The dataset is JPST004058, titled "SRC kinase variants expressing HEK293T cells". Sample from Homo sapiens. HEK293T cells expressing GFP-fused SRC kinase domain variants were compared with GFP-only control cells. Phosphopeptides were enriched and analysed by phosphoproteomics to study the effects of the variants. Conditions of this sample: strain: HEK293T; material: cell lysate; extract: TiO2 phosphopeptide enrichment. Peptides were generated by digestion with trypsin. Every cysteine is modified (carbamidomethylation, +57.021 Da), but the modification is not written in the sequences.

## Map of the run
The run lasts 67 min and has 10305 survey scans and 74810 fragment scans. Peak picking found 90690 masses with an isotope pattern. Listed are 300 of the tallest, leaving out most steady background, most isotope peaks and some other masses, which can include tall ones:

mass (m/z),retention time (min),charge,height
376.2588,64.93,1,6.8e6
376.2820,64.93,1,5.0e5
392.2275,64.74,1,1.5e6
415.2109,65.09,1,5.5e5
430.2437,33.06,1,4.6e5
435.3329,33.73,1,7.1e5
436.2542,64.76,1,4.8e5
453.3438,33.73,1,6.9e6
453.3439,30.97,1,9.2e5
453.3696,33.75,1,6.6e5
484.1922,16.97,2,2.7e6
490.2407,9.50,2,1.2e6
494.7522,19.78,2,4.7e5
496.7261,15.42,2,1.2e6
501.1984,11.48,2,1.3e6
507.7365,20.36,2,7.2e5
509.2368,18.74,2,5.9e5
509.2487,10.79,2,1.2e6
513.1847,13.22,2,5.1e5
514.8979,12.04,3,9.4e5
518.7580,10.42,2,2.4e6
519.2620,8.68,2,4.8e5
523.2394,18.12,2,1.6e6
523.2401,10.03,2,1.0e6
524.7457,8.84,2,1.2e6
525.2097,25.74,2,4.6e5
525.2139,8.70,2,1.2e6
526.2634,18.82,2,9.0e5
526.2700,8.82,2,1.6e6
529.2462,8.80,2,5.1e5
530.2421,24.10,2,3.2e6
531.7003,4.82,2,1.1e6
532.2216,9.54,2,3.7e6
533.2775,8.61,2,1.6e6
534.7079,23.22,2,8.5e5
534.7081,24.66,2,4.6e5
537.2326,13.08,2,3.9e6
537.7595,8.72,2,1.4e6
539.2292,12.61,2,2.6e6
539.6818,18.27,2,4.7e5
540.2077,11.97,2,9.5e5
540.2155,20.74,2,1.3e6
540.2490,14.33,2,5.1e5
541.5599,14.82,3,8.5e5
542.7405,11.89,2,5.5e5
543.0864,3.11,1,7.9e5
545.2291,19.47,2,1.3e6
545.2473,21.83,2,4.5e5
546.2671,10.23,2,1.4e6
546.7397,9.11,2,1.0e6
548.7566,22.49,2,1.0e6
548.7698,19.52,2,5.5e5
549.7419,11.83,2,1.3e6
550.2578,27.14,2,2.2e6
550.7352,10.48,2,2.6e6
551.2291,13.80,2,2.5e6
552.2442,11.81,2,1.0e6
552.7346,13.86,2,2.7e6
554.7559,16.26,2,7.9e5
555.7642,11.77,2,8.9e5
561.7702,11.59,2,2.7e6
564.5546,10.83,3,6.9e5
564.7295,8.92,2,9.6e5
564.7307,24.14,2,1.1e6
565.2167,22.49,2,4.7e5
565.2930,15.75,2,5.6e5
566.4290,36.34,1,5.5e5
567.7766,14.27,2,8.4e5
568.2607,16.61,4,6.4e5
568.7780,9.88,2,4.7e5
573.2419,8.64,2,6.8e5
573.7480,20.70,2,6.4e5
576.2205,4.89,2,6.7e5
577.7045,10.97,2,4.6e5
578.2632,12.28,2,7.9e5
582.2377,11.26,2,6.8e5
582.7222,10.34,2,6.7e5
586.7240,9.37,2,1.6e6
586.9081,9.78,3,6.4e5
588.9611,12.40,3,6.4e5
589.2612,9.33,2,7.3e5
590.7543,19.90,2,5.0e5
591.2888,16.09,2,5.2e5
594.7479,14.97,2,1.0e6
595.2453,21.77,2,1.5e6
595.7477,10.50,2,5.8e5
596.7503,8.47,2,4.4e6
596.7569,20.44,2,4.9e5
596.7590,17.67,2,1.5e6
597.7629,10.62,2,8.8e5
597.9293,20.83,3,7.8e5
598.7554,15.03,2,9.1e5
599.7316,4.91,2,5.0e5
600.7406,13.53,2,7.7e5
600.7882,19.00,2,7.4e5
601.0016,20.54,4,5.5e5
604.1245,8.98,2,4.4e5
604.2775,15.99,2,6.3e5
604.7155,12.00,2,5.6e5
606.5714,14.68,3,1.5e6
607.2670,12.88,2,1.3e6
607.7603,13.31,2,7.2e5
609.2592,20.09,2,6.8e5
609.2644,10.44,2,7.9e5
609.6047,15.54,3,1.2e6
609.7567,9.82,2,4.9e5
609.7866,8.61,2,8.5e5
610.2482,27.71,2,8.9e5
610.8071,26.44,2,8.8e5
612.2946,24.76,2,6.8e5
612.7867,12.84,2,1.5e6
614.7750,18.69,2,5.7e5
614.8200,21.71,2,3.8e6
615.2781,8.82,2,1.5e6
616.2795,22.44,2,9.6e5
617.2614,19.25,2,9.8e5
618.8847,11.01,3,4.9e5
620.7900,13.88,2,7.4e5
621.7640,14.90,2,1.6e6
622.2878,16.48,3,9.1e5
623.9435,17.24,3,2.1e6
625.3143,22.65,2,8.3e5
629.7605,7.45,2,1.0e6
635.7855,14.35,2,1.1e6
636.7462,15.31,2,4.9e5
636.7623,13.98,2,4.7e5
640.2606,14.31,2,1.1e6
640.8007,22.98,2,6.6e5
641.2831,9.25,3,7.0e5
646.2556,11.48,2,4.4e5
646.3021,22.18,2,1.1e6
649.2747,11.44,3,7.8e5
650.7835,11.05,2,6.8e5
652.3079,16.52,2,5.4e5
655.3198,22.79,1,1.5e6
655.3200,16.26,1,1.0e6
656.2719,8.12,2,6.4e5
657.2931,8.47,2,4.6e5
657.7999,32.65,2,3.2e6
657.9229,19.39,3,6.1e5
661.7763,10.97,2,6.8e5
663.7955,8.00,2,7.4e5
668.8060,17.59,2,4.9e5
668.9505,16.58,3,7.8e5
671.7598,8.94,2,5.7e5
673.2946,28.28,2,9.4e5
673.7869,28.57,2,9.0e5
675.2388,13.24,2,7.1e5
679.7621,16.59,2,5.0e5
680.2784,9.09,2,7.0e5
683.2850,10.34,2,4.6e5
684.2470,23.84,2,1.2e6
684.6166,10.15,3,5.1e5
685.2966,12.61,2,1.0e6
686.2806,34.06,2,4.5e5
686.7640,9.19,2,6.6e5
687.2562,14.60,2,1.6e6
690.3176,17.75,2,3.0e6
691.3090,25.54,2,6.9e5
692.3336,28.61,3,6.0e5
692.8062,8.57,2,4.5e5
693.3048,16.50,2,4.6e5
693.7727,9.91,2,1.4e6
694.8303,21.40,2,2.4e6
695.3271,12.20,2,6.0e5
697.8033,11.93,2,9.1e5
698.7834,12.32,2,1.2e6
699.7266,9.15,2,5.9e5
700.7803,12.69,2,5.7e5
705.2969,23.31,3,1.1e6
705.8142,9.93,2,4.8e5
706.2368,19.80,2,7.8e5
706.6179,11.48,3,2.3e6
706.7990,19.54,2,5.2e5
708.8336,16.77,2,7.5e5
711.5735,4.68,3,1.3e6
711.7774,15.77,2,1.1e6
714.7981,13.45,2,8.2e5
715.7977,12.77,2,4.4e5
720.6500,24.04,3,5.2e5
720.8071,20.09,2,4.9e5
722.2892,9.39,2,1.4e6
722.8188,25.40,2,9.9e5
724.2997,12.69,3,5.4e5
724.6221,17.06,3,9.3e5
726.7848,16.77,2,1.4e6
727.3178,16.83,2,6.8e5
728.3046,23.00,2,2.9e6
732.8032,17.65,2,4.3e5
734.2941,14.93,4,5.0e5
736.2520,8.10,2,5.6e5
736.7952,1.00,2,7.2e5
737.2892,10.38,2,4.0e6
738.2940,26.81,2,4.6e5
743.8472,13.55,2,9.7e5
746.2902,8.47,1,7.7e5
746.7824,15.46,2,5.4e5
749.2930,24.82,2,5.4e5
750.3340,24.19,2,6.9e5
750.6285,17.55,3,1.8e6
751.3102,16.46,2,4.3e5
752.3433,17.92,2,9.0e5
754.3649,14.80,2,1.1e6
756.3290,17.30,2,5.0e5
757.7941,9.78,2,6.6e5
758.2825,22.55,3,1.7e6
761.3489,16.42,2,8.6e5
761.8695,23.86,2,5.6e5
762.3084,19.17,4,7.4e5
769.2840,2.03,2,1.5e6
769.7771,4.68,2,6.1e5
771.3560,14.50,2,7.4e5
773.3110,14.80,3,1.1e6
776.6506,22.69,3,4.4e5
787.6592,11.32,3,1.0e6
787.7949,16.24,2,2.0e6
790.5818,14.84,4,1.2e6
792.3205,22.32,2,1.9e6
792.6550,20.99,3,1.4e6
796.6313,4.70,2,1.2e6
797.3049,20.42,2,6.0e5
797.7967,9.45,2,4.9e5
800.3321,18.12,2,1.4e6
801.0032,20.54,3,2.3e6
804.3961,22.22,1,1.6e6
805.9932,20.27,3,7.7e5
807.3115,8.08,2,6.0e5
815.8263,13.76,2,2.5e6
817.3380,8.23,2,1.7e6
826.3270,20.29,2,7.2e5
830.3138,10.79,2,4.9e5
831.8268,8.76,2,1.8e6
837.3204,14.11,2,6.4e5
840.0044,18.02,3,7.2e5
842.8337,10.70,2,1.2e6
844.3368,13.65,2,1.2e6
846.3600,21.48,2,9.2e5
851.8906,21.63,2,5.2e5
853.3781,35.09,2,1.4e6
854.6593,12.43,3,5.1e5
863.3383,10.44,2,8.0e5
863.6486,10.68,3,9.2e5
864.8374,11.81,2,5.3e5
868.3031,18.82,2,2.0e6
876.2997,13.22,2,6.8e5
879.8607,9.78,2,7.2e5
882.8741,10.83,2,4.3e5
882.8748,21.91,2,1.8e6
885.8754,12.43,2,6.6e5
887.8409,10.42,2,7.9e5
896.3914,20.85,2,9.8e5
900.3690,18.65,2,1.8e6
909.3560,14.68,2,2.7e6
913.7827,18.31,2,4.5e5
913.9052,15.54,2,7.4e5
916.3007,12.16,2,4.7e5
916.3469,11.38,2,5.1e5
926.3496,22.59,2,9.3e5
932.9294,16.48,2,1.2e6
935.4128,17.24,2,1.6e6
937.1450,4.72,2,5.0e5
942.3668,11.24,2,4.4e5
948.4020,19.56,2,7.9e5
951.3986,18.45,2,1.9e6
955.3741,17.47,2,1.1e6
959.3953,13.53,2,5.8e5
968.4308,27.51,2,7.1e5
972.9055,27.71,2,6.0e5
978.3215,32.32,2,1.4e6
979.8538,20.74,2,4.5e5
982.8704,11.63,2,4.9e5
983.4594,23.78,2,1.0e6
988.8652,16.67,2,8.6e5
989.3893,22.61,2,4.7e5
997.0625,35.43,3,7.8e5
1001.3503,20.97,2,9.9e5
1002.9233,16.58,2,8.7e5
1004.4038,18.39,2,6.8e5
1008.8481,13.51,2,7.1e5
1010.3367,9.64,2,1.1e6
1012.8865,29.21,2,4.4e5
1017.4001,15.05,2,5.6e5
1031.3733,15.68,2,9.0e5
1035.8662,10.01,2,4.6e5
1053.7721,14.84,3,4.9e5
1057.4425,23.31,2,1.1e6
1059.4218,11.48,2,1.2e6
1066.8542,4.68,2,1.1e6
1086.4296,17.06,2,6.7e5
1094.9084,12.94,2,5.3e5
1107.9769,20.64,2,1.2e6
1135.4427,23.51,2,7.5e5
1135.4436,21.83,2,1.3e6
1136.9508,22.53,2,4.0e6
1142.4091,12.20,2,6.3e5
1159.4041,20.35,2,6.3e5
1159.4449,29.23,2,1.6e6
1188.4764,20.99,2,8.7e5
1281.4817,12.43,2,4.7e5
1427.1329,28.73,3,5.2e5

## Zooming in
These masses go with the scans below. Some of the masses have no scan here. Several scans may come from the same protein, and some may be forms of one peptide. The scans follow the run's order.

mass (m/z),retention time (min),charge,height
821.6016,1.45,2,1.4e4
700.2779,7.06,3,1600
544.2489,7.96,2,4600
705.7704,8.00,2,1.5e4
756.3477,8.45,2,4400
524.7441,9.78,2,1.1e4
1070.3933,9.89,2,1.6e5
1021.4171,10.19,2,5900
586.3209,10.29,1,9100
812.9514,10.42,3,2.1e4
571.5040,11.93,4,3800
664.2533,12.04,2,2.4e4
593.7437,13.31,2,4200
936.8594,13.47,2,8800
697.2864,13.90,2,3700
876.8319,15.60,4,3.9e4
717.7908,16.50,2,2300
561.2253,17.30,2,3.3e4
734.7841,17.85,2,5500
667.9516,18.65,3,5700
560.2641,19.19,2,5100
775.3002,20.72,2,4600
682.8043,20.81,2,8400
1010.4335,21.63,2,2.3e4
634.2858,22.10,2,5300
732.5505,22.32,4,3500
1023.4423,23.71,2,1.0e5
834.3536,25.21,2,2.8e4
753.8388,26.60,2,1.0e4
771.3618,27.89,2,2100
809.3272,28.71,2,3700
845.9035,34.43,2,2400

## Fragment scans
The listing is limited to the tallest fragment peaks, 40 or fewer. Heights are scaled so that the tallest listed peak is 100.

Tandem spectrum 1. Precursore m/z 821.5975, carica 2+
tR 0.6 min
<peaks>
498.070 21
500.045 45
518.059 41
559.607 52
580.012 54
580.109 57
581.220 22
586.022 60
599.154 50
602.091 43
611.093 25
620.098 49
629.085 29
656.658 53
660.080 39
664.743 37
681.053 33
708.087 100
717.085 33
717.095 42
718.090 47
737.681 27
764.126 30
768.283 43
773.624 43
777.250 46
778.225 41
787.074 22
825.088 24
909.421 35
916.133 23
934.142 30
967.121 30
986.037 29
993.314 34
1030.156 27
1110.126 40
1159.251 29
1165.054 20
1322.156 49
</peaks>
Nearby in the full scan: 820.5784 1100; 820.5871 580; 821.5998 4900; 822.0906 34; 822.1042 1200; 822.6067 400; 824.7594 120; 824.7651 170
Ion assignments: no assignments
First choice: no reliable match

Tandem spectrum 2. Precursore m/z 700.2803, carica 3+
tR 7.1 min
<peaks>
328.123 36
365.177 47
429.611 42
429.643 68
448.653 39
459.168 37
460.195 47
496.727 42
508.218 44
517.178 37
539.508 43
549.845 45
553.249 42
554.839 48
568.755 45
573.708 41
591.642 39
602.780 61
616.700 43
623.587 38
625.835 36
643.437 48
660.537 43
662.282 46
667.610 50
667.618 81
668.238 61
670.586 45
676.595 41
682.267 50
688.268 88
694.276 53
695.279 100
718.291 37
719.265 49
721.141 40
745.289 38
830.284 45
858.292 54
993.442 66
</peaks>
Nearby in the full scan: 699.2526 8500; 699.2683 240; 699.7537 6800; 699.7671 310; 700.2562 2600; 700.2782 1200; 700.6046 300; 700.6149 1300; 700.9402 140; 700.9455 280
Ion assignments:
429.643,b8-H2O^2+
460.195,b5-NH3
496.727,y10^2+
517.178,b10-NH3^2+
568.755,y12^2+
573.708,b12-H2O^2+
667.618,p-H3PO4^3+
668.238,b14^2+
694.276,p-H2O^3+
858.292,b8-H2O
First choice: KM[+15.9949]SGGS[+79.9663]TMSSGGGNTNNSNSK
Match probability: 10%
Competing matches: KMS[+79.9663]GGSTM[+15.9949]SSGGGNTNNSNSK [10%]; KM[+15.9949]S[+79.9663]GGSTMSSGGGNTNNSNSK [10%]; KM[+15.9949]SGGSTMS[+79.9663]SGGGNTNNSNSK [5%]
Protein: LIM domain-binding protein 1 (LDB1, Q86U70), if the peptide is right

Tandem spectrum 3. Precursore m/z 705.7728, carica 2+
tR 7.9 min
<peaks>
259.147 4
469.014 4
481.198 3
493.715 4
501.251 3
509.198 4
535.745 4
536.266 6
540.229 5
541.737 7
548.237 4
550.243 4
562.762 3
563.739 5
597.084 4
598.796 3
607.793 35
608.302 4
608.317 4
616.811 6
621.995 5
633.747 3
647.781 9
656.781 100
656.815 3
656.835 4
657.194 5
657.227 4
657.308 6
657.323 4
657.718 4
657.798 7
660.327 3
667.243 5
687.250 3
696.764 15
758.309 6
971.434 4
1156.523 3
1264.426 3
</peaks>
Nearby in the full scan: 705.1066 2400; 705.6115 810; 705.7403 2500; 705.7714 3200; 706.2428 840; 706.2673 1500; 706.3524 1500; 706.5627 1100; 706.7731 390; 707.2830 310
Ion assignments:
501.251,y9-H3PO4^2+
541.737,y9-NH3^2+
550.243,y9^2+
633.747,y10^2+
656.781,p-H3PO4^2+
660.327,y6-H3PO4
696.764,p-H2O^2+
758.309,y6
971.434,y8
1264.426,b11
First choice: SGS[+79.9663]QGRTDS[+79.9663]VEK
Match probability: 45%
Competing matches: S[+79.9663]GSQGRTDS[+79.9663]VEK [20%]; SGS[+79.9663]QGRT[+79.9663]DSVEK [15%]; S[+79.9663]GSQGRT[+79.9663]DSVEK [5%]
Protein: Pre-mRNA-splicing factor 38B (PRPF38B, Q5VTL8)

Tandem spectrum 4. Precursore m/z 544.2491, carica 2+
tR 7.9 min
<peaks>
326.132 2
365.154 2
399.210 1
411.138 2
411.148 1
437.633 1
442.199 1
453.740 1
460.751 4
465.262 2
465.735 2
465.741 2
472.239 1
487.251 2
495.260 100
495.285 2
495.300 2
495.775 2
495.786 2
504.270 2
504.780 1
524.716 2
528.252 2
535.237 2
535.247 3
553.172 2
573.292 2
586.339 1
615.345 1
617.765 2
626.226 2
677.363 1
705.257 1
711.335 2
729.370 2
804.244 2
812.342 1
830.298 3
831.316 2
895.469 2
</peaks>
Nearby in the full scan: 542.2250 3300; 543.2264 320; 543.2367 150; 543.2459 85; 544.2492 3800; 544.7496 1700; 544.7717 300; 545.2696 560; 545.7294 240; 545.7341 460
Ion assignments:
411.138,b3
460.751,y8^2+
495.260,p-H3PO4^2+
528.252,b5-H3PO4
535.247,p-H2O^2+
573.292,y5-NH3
626.226,b5
677.363,y6
First choice: S[+79.9663]RSSQLSSR
Match probability: 80%
Competing matches: SRS[+79.9663]SQLSSR [10%]
Protein: Inner centromere protein (INCENP, Q9NQS7)

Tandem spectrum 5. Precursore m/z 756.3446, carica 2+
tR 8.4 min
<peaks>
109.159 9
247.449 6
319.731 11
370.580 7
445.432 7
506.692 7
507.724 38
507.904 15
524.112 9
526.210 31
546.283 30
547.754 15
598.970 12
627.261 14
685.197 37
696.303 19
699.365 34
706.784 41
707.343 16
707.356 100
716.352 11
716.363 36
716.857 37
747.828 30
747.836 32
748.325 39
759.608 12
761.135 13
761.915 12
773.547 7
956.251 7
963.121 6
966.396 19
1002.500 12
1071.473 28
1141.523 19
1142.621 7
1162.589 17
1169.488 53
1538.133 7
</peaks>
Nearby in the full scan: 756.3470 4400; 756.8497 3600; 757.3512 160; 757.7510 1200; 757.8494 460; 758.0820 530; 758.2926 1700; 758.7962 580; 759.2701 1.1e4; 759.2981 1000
Ion assignments:
546.283,y5
707.356,p-H3PO4^2+
747.836,p-NH3^2+
966.396,b9
1002.500,y10
1169.488,y11
First choice: VRSS[+79.9663]PSGNTQSSPK
Match probability: 45%
Competing matches: VRS[+79.9663]SPSGNTQSSPK [15%]
Protein: B-cell CLL/lymphoma 9 protein (BCL9, O00512), if the peptide is right

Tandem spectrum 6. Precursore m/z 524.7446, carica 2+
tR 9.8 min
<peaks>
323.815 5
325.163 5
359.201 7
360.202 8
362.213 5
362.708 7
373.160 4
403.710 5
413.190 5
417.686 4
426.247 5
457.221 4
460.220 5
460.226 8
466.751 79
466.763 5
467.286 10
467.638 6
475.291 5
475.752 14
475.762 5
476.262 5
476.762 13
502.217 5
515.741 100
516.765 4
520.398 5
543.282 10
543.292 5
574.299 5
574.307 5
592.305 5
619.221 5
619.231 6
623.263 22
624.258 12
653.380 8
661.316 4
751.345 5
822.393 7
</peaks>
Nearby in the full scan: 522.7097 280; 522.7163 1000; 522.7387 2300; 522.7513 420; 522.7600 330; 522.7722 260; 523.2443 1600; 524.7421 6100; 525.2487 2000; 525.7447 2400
Ion assignments:
359.201,y3
362.708,y7-H3PO4^2+
460.226,y8^2+
475.752,p-H3PO4^2+
515.741,p-H2O^2+
592.305,b6-H3PO4
623.263,y5
653.380,y6-H3PO4
751.345,y6
822.393,y7
First choice: EPAKPS[+79.9663]PSR
Match probability: 95%
Competing matches: none found
Protein: RalA-binding protein 1 (RALBP1, Q15311)

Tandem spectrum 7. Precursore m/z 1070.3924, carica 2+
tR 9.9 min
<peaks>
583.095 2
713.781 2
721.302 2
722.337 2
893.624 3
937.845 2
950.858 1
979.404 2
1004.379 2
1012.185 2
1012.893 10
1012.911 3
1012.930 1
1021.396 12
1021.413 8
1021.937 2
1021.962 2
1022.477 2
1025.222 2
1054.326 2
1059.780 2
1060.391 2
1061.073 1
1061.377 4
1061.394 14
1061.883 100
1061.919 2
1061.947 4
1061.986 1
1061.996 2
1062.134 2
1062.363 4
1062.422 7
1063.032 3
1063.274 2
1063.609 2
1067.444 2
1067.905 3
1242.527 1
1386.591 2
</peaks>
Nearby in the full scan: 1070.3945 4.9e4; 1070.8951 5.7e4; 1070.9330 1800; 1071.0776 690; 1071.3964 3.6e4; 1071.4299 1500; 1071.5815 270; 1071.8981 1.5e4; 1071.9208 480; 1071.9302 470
Ion assignments:
713.781,y12-H3PO4^2+
721.302,y6
1021.396,p-H3PO4^2+
1061.377,p-H2O^2+
1061.883,p-NH3^2+
1242.527,y10
First choice: QNGSNDS[+79.9663]DRYSDNEEDSK
Match probability: 40%
Competing matches: QNGS[+79.9663]NDSDRYSDNEEDSK [10%]; QNGSNDSDRYS[+79.9663]DNEEDSK [5%]
Protein: Lamina-associated polypeptide 2, isoforms beta/gamma (TMPO, P42167), if the peptide is right

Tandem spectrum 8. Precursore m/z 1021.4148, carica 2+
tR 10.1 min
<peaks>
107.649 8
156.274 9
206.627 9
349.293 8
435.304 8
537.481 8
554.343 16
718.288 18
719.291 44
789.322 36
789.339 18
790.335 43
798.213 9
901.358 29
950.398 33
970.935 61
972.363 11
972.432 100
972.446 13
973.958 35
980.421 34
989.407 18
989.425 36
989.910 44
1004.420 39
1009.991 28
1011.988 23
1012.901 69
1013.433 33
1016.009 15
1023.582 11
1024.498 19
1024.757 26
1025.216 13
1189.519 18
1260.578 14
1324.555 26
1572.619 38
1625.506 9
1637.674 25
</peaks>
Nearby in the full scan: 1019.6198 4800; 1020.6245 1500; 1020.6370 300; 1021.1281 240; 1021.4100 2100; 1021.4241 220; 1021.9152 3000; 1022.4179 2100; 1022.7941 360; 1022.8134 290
Ion assignments:
718.288,b7
789.322,b8
901.358,y7
972.432,p-H3PO4^2+
1004.420,b10
1012.901,p-NH3^2+
1324.555,y11
1572.619,b15-H3PO4
1637.674,y14
First choice: TESSPSEASQHSM[+15.9949]QS[+79.9663]PQK
Match probability: 80%
Competing matches: TESSPSEASQHS[+79.9663]M[+15.9949]QSPQK [5%]
Protein: Sex comb on midleg-like protein 2 (SCML2, Q9UQR0)

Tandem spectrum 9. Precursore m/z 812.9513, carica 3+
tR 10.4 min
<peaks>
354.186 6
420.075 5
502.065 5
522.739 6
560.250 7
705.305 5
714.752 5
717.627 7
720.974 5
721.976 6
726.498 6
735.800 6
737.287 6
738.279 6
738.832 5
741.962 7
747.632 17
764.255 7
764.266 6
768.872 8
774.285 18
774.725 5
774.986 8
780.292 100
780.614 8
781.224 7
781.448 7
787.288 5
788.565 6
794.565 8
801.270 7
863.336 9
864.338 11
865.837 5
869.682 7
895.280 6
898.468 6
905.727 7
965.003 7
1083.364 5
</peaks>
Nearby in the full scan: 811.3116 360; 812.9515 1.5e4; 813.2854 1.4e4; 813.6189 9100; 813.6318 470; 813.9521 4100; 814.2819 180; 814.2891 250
Ion assignments:
354.186,b3-H3PO4
522.739,y9-H2O^2+
560.250,y10^2+
780.292,p-H3PO4^3+
787.288,y14^2+
895.280,b15^2+
First choice: RQS[+79.9663]S[+79.9663]SSAGDS[+79.9663]DGEREDSAAER
Match probability: 10%
Competing matches: RQS[+79.9663]SS[+79.9663]SAGDS[+79.9663]DGEREDSAAER [10%]; RQS[+79.9663]SSS[+79.9663]AGDS[+79.9663]DGEREDSAAER [5%]; RQSS[+79.9663]S[+79.9663]SAGDS[+79.9663]DGEREDSAAER [5%]
Protein: N-alpha-acetyltransferase 38, NatC auxiliary subunit (NAA38, Q9BRA0), if the peptide is right

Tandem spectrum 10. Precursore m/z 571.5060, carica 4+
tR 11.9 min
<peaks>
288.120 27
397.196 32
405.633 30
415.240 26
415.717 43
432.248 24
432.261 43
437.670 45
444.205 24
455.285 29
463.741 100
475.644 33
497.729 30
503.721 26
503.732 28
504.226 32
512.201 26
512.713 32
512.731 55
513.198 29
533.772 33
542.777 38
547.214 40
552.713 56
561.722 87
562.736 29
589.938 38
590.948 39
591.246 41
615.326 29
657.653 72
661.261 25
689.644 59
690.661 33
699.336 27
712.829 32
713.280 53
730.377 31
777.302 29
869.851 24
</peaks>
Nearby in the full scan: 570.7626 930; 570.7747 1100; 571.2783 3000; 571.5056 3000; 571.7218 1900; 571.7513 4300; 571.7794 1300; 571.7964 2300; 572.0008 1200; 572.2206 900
Ion assignments:
432.261,y4
533.772,y10-NH3^2+
589.938,y15^3+
615.326,y6-H2O
689.644,y18^3+
713.280,b12^2+
730.377,y7
777.302,b13^2+
First choice: SEPSDHSRHS[+79.9663]PQQPSNGSLR
Match probability: 40%
Competing matches: S[+79.9663]EPSDHSRHSPQQPSNGSLR [25%]; SEPS[+79.9663]DHSRHSPQQPSNGSLR [15%]; SEPSDHS[+79.9663]RHSPQQPSNGSLR [10%]
Protein: Tight junction protein 1 (TJP1, Q07157)

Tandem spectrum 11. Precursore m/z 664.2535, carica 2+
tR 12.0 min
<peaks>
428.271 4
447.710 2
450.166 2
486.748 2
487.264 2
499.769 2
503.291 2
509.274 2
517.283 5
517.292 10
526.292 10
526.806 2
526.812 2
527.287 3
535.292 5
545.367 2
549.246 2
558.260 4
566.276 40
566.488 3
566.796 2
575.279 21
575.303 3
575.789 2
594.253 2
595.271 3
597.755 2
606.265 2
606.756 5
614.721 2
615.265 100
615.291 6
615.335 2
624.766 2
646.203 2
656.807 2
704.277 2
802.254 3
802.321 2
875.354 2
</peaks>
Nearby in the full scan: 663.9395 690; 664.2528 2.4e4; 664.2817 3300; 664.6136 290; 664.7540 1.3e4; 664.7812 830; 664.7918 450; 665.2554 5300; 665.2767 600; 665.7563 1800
Ion assignments:
428.271,y3
595.271,y4
615.265,p-H3PO4^2+
802.254,b6-H3PO4
875.354,y6
First choice: RS[+79.9663]ES[+79.9663]LS[+79.9663]PRR
Match probability: 30%
Competing matches: none found
Protein: Protein SCAF11 (SCAF11, Q99590), if the peptide is right

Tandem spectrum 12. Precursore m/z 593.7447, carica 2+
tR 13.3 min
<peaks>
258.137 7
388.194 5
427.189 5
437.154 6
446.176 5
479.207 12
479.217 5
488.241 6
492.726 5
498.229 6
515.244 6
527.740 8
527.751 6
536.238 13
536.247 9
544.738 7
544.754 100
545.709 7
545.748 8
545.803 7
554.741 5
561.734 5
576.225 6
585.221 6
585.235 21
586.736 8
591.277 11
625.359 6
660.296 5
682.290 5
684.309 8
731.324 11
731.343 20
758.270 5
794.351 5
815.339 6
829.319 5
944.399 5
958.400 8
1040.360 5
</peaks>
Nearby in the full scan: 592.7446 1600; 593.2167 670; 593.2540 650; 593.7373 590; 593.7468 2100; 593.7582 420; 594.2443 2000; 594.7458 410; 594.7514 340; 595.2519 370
Ion assignments:
479.207,y7^2+
498.229,b5-H3PO4
544.754,p-H3PO4^2+
585.235,p-NH3^2+
591.277,y4
660.296,y5-H3PO4
684.309,b6-H3PO4
731.343,y6-H3PO4
758.270,y5
829.319,y6
1040.360,b8
First choice: NDKAS[+79.9663]WEEK
Match probability: 99%
Competing matches: none found
Protein: Tyrosine-protein phosphatase non-receptor type 13 (PTPN13, Q12923)

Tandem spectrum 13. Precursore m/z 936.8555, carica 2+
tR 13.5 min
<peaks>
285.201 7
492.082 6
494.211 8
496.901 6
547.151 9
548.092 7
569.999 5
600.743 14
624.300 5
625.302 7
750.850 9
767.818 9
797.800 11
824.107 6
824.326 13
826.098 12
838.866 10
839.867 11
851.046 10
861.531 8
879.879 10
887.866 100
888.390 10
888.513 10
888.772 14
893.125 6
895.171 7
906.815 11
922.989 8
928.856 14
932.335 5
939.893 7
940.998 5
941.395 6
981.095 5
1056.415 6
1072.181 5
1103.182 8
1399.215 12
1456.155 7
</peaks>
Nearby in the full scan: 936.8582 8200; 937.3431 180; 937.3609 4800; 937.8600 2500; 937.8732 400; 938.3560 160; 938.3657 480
Ion assignments:
285.201,b2
624.300,y5
887.866,p-H3PO4^2+
932.335,b7
941.395,y8
1056.415,y9
First choice: RKPS[+79.9663]TS[+79.9663]DDSDSNFEK
Match probability: 45%
Competing matches: RKPS[+79.9663]T[+79.9663]SDDSDSNFEK [25%]; RKPST[+79.9663]S[+79.9663]DDSDSNFEK [20%]
Protein: DNA topoisomerase 2-alpha (TOP2A, P11388)

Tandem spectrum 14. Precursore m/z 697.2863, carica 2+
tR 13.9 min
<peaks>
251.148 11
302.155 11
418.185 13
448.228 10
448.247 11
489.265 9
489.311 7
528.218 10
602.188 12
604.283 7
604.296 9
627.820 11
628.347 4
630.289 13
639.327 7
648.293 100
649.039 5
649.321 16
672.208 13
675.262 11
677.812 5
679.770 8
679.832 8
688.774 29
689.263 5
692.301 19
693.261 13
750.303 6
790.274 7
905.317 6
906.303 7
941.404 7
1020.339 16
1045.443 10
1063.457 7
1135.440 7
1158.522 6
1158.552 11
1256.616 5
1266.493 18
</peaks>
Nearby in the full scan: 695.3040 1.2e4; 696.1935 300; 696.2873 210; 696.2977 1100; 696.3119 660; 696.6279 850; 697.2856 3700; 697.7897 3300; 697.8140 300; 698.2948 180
Ion assignments:
489.265,y4
604.296,y5
648.293,p-H3PO4^2+
688.774,p-NH3^2+
692.301,b6-H3PO4
790.274,b6
905.317,b7
1020.339,b8
First choice: EKT[+79.9663]S[+79.9663]LADDNLK
Match probability: 90%
Competing matches: none found
Protein: Dystonin (DST, Q03001)

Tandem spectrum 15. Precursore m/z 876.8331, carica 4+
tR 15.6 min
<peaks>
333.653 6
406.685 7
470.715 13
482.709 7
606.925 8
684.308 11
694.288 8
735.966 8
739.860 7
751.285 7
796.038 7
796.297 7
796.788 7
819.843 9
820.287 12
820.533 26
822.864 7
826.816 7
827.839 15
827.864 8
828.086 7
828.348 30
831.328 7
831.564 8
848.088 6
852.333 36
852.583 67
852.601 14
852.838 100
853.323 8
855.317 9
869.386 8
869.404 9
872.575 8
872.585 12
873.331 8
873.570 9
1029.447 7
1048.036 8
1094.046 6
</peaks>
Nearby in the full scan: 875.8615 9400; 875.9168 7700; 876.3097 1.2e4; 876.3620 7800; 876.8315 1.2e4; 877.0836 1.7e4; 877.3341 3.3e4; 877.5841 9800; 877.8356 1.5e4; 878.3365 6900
Ion assignments:
333.653,y6-H2O^2+
406.685,y8^2+
470.715,y10^2+
684.308,y6
820.287,y31^4+
820.533,y31^4+ isotope
852.333,p-H3PO4^4+
852.583,p-H3PO4^4+ isotope
852.838,p-H3PO4^4+ 2nd isotope
853.323,y25^3+
869.386,y9
872.575,p-NH3^4+
First choice: LIHGEDS[+79.9663]DSEGEEEGRGSSGCS[+79.9663]EAGGAGHEEGR
Match probability: 10%
Competing matches: LIHGEDS[+79.9663]DSEGEEEGRGSS[+79.9663]GCSEAGGAGHEEGR [10%]; LIHGEDS[+79.9663]DSEGEEEGRGS[+79.9663]SGCSEAGGAGHEEGR [10%]; LIHGEDSDS[+79.9663]EGEEEGRGSSGCS[+79.9663]EAGGAGHEEGR [5%]
Protein: (E3-independent) E2 ubiquitin-conjugating enzyme (UBE2O, Q9C0C9), if the peptide is right

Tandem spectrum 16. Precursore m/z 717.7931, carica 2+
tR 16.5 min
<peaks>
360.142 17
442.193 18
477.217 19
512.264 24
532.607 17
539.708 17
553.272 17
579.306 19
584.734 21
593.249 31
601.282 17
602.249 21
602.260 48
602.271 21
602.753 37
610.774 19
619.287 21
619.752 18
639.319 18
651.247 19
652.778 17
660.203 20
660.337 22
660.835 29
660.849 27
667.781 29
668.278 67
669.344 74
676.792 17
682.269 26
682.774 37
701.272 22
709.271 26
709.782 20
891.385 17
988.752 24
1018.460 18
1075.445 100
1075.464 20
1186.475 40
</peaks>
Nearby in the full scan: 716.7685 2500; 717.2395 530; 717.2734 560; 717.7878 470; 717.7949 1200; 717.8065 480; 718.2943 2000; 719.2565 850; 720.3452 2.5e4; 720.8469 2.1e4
Ion assignments:
593.249,y9-H2O^2+
602.260,y9^2+
682.269,y10^2+
682.774,y10^2+ isotope
709.271,p-NH3^2+
1075.445,y8
1186.475,y9-NH3
First choice: ACQGQY[+79.9663]ETIER
Match probability: 60%
Competing matches: ACQGQYET[+79.9663]IER [30%]
Protein: TBC1 domain family member 10A (TBC1D10A, Q9BXI6)

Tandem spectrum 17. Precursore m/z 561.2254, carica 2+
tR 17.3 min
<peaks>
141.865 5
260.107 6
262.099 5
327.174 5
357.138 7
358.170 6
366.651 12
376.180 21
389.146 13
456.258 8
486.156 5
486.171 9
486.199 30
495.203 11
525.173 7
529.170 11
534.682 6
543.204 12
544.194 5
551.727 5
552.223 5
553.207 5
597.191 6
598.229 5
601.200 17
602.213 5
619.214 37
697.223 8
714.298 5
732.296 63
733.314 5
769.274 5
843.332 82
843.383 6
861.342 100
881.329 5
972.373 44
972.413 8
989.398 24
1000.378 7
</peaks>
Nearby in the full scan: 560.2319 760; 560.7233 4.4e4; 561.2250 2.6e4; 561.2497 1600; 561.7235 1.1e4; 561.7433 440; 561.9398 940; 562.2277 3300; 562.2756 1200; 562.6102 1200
Ion assignments:
260.107,b2
358.170,y4-H2O
366.651,y6^2+
376.180,y4
389.146,b3
486.199,y8-H2O^2+
495.203,y8^2+
529.170,int. LY[+79.9663]GD
551.727,p-H2O^2+
552.223,p-H2O^2+ isotope
601.200,y5-H2O
619.214,y5
732.296,y6
843.332,y7-H2O
861.342,y7
972.373,y8-NH3
989.398,y8
First choice: MQELY[+79.9663]GDGK selected as M+1
Match probability: 80%
Competing matches: none found
Protein: 17S U2 SnRNP complex component HTATSF1 (HTATSF1, O43719), if the peptide is right

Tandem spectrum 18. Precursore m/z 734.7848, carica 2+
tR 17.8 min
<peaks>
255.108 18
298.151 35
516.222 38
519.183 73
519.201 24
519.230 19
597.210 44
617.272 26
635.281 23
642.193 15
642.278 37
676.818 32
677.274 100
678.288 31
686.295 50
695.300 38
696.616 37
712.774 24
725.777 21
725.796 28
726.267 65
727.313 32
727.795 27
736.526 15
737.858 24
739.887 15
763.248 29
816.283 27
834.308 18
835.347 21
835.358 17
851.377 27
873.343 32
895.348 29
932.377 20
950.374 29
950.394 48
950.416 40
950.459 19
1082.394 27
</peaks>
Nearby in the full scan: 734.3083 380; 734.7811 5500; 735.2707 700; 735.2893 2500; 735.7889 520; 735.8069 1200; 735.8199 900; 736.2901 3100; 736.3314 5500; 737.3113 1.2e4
Ion assignments:
255.108,b2-NH3
516.222,b4-H2O
519.183,y3
597.210,b9^2+
617.272,b5-H2O
635.281,b5
677.274,y10^2+
725.777,p-H2O^2+
726.267,p-NH3^2+
763.248,y5
816.283,y6-H2O
834.308,y6
835.358,b7
932.377,b8-H2O
950.394,b8
1082.394,y8
First choice: DRDFTAEDY[+79.9663]EK
Match probability: 99%
Competing matches: none found
Protein: Inositol hexakisphosphate and diphosphoinositol-pentakisphosphate kinase 2 (PPIP5K2, O43314)

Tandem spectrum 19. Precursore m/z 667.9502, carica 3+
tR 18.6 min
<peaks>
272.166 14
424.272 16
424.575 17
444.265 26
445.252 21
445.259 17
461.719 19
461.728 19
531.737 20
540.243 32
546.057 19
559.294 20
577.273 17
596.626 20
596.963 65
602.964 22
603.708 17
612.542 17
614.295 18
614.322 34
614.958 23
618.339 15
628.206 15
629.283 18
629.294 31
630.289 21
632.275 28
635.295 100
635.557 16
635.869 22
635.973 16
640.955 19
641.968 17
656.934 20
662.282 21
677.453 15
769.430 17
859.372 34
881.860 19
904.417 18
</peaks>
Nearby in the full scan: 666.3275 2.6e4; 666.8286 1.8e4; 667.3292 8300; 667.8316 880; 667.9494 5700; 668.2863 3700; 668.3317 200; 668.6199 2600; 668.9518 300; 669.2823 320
Ion assignments:
444.265,y4
461.719,y8^2+
540.243,b9-H3PO4^2+
614.322,y6-H3PO4
635.295,p-H3PO4^3+
662.282,p-NH3^3+
859.372,y14^2+
904.417,y8-H2O
First choice: M[+15.9949]HIEKDET[+79.9663]PLST[+79.9663]PTAR
Match probability: 60%
Competing matches: M[+15.9949]HIEKDET[+79.9663]PLS[+79.9663]TPTAR [20%]; M[+15.9949]HIEKDETPLS[+79.9663]T[+79.9663]PTAR [5%]
Protein: Dachshund homolog 1 (DACH1, Q9UI36)

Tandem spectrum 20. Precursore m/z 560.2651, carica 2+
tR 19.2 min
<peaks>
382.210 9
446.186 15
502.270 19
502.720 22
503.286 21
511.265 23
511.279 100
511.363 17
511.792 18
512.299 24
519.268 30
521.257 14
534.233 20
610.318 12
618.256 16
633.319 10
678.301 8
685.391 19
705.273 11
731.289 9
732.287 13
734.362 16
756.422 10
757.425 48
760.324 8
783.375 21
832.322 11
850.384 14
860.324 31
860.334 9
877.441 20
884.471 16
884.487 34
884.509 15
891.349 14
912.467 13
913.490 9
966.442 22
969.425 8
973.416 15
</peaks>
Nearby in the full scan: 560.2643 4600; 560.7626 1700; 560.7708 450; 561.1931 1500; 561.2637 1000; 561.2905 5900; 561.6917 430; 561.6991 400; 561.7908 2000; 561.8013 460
Ion assignments:
503.286,y4
511.279,p-H3PO4^2+
519.268,b5-H3PO4
633.319,b6-H3PO4
685.391,y6-H3PO4
731.289,b6
756.422,y7-H3PO4
783.375,y6
860.334,b7
884.487,y8-H3PO4
973.416,b8
First choice: HQAS[+79.9663]INELK
Match probability: 95%
Competing matches: none found
Protein: Band 4.1-like protein 1 (EPB41L1, Q9H4G0)

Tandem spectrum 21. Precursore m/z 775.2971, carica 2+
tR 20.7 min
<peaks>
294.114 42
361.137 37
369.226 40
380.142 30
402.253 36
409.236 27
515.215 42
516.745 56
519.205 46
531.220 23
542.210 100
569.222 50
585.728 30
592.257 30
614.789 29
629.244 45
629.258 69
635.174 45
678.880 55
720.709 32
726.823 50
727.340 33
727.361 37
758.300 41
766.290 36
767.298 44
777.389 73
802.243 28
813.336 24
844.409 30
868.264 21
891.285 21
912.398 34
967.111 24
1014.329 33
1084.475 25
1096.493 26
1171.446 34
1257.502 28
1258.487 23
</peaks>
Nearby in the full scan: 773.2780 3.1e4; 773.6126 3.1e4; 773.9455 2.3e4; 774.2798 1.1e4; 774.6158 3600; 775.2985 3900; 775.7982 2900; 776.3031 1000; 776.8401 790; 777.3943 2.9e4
Ion assignments:
380.142,b3
542.210,y8^2+
585.728,y9^2+
629.244,y10^2+
766.290,p-H2O^2+
1257.502,y10
First choice: YESSSY[+79.9663]TDQFSR
Match probability: 50%
Competing matches: YESSS[+79.9663]YTDQFSR [15%]; YESSSYT[+79.9663]DQFSR [10%]; YESSSYTDQFS[+79.9663]R [10%]
Protein: Tight junction protein 1 (TJP1, Q07157)

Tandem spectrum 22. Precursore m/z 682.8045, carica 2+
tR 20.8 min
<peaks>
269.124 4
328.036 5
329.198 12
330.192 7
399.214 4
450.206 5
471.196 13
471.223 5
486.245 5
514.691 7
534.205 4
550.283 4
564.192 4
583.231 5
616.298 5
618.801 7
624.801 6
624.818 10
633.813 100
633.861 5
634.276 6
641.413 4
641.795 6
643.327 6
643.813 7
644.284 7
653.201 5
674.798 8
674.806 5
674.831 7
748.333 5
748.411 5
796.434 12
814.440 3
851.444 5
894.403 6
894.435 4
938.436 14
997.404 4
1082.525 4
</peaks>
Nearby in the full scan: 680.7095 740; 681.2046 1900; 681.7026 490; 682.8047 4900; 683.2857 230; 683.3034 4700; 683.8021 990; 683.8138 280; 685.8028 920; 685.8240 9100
Ion assignments: no assignments
First choice: none found

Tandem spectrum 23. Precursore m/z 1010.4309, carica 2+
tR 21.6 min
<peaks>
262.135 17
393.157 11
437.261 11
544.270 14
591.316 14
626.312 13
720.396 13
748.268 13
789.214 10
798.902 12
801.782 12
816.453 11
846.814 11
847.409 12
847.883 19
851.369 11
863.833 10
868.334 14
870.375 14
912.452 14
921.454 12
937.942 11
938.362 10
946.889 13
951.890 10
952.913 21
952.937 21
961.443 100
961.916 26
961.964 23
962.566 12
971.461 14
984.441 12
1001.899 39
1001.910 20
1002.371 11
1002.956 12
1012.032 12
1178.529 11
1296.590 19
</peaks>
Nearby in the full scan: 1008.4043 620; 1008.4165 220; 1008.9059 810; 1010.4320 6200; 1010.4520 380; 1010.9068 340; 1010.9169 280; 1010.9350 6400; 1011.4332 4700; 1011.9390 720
Ion assignments:
262.135,y2
626.312,b6-H3PO4
816.453,y7
951.890,y16-H2O^2+
961.443,p-H3PO4^2+
1001.910,p-NH3^2+
1296.590,y11
First choice: VETVS[+79.9663]QPSES[+79.9663]PKDTIDK
Match probability: 30%
Competing matches: VET[+79.9663]VSQPSES[+79.9663]PKDTIDK [15%]; VETVS[+79.9663]QPS[+79.9663]ESPKDTIDK [5%]
Protein: Protein SCAF11 (SCAF11, Q99590), if the peptide is right

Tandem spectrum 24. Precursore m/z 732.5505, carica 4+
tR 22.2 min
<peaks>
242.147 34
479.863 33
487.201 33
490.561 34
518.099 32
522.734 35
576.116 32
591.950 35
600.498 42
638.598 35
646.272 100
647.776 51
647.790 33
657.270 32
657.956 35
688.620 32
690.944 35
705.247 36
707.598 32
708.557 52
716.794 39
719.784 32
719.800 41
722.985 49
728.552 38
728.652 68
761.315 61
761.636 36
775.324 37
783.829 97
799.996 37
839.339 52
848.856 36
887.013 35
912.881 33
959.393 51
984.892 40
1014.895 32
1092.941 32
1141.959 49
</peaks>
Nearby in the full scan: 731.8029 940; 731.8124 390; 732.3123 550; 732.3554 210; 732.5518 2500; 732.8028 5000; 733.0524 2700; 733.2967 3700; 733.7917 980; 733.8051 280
Ion assignments:
242.147,b2
646.272,b6
761.315,y20^3+
775.324,y13-NH3^2+
783.829,y13^2+
839.339,y7-H3PO4
912.881,y15^2+
959.393,b9
984.892,y17^2+
1092.941,y19^2+
First choice: LQDSSDPDTGSEEEGSSRLS[+79.9663]PPHS[+79.9663]PR
Match probability: 45%
Competing matches: LQDSSDPDTGSEEEGS[+79.9663]SRLSPPHS[+79.9663]PR [15%]; LQDSSDPDTGSEEEGSS[+79.9663]RLSPPHS[+79.9663]PR [10%]; LQDSSDPDTGSEEEGS[+79.9663]SRLS[+79.9663]PPHSPR [10%]
Protein: Rho guanine nucleotide exchange factor 2 (ARHGEF2, Q92974), if the peptide is right

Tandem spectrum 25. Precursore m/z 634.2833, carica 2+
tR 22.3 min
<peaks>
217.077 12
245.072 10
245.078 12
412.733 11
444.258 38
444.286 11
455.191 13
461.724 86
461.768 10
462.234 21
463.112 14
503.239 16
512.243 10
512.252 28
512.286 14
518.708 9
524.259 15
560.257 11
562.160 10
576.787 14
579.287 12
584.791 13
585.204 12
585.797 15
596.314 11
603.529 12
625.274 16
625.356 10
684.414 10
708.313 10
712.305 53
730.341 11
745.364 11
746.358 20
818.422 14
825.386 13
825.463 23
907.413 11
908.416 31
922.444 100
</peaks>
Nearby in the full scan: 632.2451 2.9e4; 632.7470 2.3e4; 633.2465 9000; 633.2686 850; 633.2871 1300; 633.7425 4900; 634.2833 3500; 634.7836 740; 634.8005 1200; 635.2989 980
Ion assignments:
245.078,b2
412.733,y8-H3PO4^2+
444.258,y4
461.724,y8^2+
503.239,y9-H2O^2+
512.243,y9^2+
625.274,y5
712.305,y6
825.386,y7
922.444,y8
First choice: DETPLST[+79.9663]PTAR
Match probability: 95%
Competing matches: none found
Protein: Dachshund homolog 1 (DACH1, Q9UI36)

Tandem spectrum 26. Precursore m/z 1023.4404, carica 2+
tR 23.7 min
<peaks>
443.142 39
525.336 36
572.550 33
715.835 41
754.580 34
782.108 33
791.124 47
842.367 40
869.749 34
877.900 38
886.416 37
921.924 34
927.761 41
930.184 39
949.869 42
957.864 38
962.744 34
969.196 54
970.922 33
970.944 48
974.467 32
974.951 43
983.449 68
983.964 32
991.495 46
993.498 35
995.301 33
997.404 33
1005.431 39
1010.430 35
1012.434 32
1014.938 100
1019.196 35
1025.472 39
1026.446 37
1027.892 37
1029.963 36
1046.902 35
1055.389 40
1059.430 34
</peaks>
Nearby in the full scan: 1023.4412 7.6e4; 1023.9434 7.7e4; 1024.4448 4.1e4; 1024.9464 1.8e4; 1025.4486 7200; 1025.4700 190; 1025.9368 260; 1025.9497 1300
Ion assignments:
525.336,b5
842.367,b15^2+
886.416,b17-H3PO4^2+
921.924,b18-H3PO4^2+
970.922,b18^2+
974.467,p-H3PO4^2+
991.495,b9
1014.938,p-NH3^2+
1055.389,y10
First choice: KPVTVS[+79.9663]PTTPTS[+79.9663]PTEGEAS
Match probability: 40%
Competing matches: KPVTVSPTT[+79.9663]PTS[+79.9663]PTEGEAS [30%]; KPVTVSPT[+79.9663]TPTS[+79.9663]PTEGEAS [10%]
Protein: Cytoplasmic dynein 1 light intermediate chain 1 (DYNC1LI1, Q9Y6G9), if the peptide is right

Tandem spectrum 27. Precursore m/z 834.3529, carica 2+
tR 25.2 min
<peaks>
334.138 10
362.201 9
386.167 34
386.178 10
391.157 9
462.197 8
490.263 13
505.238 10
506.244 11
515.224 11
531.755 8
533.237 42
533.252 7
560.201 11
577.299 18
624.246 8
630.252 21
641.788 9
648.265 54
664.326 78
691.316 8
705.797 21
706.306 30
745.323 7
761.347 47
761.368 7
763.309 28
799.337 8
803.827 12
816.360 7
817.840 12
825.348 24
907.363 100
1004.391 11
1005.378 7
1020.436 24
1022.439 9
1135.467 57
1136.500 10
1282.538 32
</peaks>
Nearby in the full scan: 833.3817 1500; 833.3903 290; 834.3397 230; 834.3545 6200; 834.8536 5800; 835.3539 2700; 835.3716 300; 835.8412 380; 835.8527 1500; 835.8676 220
Ion assignments:
362.201,y3
386.167,b4
462.197,int. ADQF
490.263,y4
505.238,a5
515.224,b5-H2O
533.237,b5
577.299,y5
630.252,b6-H2O
648.265,b6
664.326,y6
705.797,y11^2+
761.347,b7
763.309,y12^2+
825.348,p-H2O^2+
907.363,y7
1004.391,b8
1020.436,y8
1135.467,y9
1282.538,y10
First choice: AADQFDIY[+79.9663]SSQQSK
Match probability: 99%
Competing matches: none found
Protein: UPF0461 protein C5orf24 (C5orf24, Q7Z6I8)

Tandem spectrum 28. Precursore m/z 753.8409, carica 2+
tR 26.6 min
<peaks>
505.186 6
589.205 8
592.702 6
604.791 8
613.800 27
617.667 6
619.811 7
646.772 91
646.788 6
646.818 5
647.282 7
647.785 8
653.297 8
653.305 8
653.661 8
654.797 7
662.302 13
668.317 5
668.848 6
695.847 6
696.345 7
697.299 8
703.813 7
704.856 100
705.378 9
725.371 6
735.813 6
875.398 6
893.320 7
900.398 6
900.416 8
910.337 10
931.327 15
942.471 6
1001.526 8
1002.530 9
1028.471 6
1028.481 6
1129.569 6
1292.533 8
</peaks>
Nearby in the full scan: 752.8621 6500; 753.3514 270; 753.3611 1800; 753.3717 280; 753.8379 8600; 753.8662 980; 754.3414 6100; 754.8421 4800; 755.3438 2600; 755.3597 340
Ion assignments:
505.186,y3
646.772,y10^2+
704.856,p-H3PO4^2+
725.371,b7
893.320,y6-NH3
910.337,y6
1292.533,y10
First choice: TLPADVQNYY[+79.9663]SR
Match probability: 65%
Competing matches: TLPADVQNY[+79.9663]YSR [15%]; TLPADVQNYYS[+79.9663]R [5%]
Protein: Protein SCAF11 (SCAF11, Q99590)

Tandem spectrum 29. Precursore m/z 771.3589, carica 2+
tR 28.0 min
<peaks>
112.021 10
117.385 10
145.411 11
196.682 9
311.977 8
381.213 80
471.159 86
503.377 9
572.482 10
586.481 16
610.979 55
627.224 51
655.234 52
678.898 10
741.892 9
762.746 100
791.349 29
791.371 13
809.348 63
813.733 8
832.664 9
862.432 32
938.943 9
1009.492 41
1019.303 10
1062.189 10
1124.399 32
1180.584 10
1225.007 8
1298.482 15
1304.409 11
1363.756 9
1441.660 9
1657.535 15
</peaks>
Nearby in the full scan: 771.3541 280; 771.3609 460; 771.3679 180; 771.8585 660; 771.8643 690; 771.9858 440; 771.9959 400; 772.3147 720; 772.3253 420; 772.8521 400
Ion assignments:
791.349,b7-H2O
809.348,b7
862.432,y8
1009.492,y9
First choice: FEAGQFEPSETTAK
Match probability: 60%
Competing matches: none found
Protein: Cytochrome c oxidase assembly factor 6 homolog (COA6, Q5JTJ3), if the peptide is right

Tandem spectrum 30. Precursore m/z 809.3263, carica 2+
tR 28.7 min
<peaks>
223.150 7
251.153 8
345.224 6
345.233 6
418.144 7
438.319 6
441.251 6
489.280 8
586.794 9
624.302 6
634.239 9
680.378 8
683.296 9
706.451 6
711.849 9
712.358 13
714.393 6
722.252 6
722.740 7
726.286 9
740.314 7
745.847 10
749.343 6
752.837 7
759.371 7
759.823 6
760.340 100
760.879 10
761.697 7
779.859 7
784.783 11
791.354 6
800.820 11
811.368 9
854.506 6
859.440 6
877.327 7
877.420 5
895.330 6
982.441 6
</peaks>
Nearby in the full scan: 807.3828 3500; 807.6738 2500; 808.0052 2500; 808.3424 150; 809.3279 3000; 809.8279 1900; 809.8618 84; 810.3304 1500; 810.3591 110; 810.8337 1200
Ion assignments:
251.153,b2
345.224,y3
418.144,b3
489.280,y5
760.340,p-H3PO4^2+
800.820,p-NH3^2+
859.440,y9-H3PO4
877.327,b7-H3PO4
First choice: HIS[+79.9663]ENS[+79.9663]FGPSGGLR
Match probability: 60%
Competing matches: HIS[+79.9663]ENSFGPS[+79.9663]GGLR [30%]
Protein: Tyrosine-protein phosphatase non-receptor type 13 (PTPN13, Q12923)

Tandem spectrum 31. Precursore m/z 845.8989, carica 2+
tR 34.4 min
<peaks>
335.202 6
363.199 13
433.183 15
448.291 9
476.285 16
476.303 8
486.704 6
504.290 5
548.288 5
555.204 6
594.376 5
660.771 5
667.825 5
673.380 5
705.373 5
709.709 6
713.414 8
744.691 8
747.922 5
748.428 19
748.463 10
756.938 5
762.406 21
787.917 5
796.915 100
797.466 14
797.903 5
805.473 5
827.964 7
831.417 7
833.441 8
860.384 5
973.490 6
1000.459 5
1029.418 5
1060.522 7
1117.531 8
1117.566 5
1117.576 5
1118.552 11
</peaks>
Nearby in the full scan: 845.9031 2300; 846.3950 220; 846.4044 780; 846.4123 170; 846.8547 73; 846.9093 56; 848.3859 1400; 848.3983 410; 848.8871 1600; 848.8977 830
Ion assignments:
476.285,b5-H3PO4
705.373,y14-NH3^2+
713.414,y15-H3PO4^2+
762.406,y15^2+
796.915,p-H3PO4^2+
831.417,y7
973.490,y9
1000.459,b11-H3PO4
1060.522,y10
First choice: S[+79.9663]PPVLGSAAAS[+79.9663]PVHLK
Match probability: 90%
Competing matches: none found
Protein: B-cell CLL/lymphoma 9 protein (BCL9, O00512)

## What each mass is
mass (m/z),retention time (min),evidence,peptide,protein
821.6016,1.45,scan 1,unassigned,-
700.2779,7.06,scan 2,KM[+15.9949]SGGS[+79.9663]TMSSGGGNTNNSNSK (only a guess),"LDB1, if the peptide is right"
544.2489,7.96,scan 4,S[+79.9663]RSSQLSSR (site uncertain),INCENP
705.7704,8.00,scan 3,SGS[+79.9663]QGRTDS[+79.9663]VEK (site uncertain),PRPF38B
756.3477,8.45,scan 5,VRSS[+79.9663]PSGNTQSSPK (only a guess),"BCL9, if the peptide is right"
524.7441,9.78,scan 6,EPAKPS[+79.9663]PSR,RALBP1
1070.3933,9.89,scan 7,QNGSNDS[+79.9663]DRYSDNEEDSK (only a guess),"TMPO, if the peptide is right"
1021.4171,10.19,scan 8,TESSPSEASQHSM[+15.9949]QS[+79.9663]PQK (site uncertain),SCML2
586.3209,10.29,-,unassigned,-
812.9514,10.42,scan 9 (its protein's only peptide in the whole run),RQS[+79.9663]S[+79.9663]SSAGDS[+79.9663]DGEREDSAAER (only a guess),"NAA38, if the peptide is right (rests on one peptide)"
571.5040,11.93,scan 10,SEPSDHSRHS[+79.9663]PQQPSNGSLR (site uncertain),TJP1
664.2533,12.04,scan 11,RS[+79.9663]ES[+79.9663]LS[+79.9663]PRR (only a guess),"SCAF11, if the peptide is right"
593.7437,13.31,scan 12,NDKAS[+79.9663]WEEK,PTPN13
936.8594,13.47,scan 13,RKPS[+79.9663]TS[+79.9663]DDSDSNFEK (site uncertain),TOP2A
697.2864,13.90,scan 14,EKT[+79.9663]S[+79.9663]LADDNLK,DST
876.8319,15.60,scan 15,LIHGEDS[+79.9663]DSEGEEEGRGSSGCS[+79.9663]EAGGAGHEEGR (only a guess),"UBE2O, if the peptide is right"
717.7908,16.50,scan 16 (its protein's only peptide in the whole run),ACQGQY[+79.9663]ETIER (site uncertain),TBC1D10A (rests on one peptide)
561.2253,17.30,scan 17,MQELY[+79.9663]GDGK selected as M+1 (uncertain),"HTATSF1, if the peptide is right"
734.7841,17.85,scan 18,DRDFTAEDY[+79.9663]EK,PPIP5K2
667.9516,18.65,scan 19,M[+15.9949]HIEKDET[+79.9663]PLST[+79.9663]PTAR (site uncertain),DACH1
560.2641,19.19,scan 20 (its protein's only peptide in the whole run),HQAS[+79.9663]INELK,EPB41L1 (rests on one peptide)
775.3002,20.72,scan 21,YESSSY[+79.9663]TDQFSR (site uncertain),TJP1
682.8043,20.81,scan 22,unassigned,-
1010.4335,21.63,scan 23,VETVS[+79.9663]QPSES[+79.9663]PKDTIDK (only a guess),"SCAF11, if the peptide is right"
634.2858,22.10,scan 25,DETPLST[+79.9663]PTAR,DACH1
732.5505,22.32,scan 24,LQDSSDPDTGSEEEGSSRLS[+79.9663]PPHS[+79.9663]PR (only a guess),"ARHGEF2, if the peptide is right"
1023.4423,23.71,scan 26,KPVTVS[+79.9663]PTTPTS[+79.9663]PTEGEAS (only a guess),"DYNC1LI1, if the peptide is right"
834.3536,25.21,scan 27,AADQFDIY[+79.9663]SSQQSK,C5orf24
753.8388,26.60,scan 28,TLPADVQNYY[+79.9663]SR (site uncertain),SCAF11
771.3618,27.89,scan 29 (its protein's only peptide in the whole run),FEAGQFEPSETTAK (uncertain),"COA6, if the peptide is right (rests on one peptide)"
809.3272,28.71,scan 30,HIS[+79.9663]ENS[+79.9663]FGPSGGLR (site uncertain),PTPN13
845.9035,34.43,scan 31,S[+79.9663]PPVLGSAAAS[+79.9663]PVHLK,BCL9

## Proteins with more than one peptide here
- Scans 10 and 21: 2 peptides of Tight junction protein 1 (TJP1, Q07157). These scans cover residues 320-339 and 1061-1072 of its 1748 residues.
- Scans 12 and 30: 2 peptides of Tyrosine-protein phosphatase non-receptor type 13 (PTPN13, Q12923). These scans cover residues 954-962 and 1227-1240 of its 2485 residues.
- Scans 19 and 25: 2 peptides of Dachshund homolog 1 (DACH1, Q9UI36). These scans cover residues 571-586 of its 758 residues.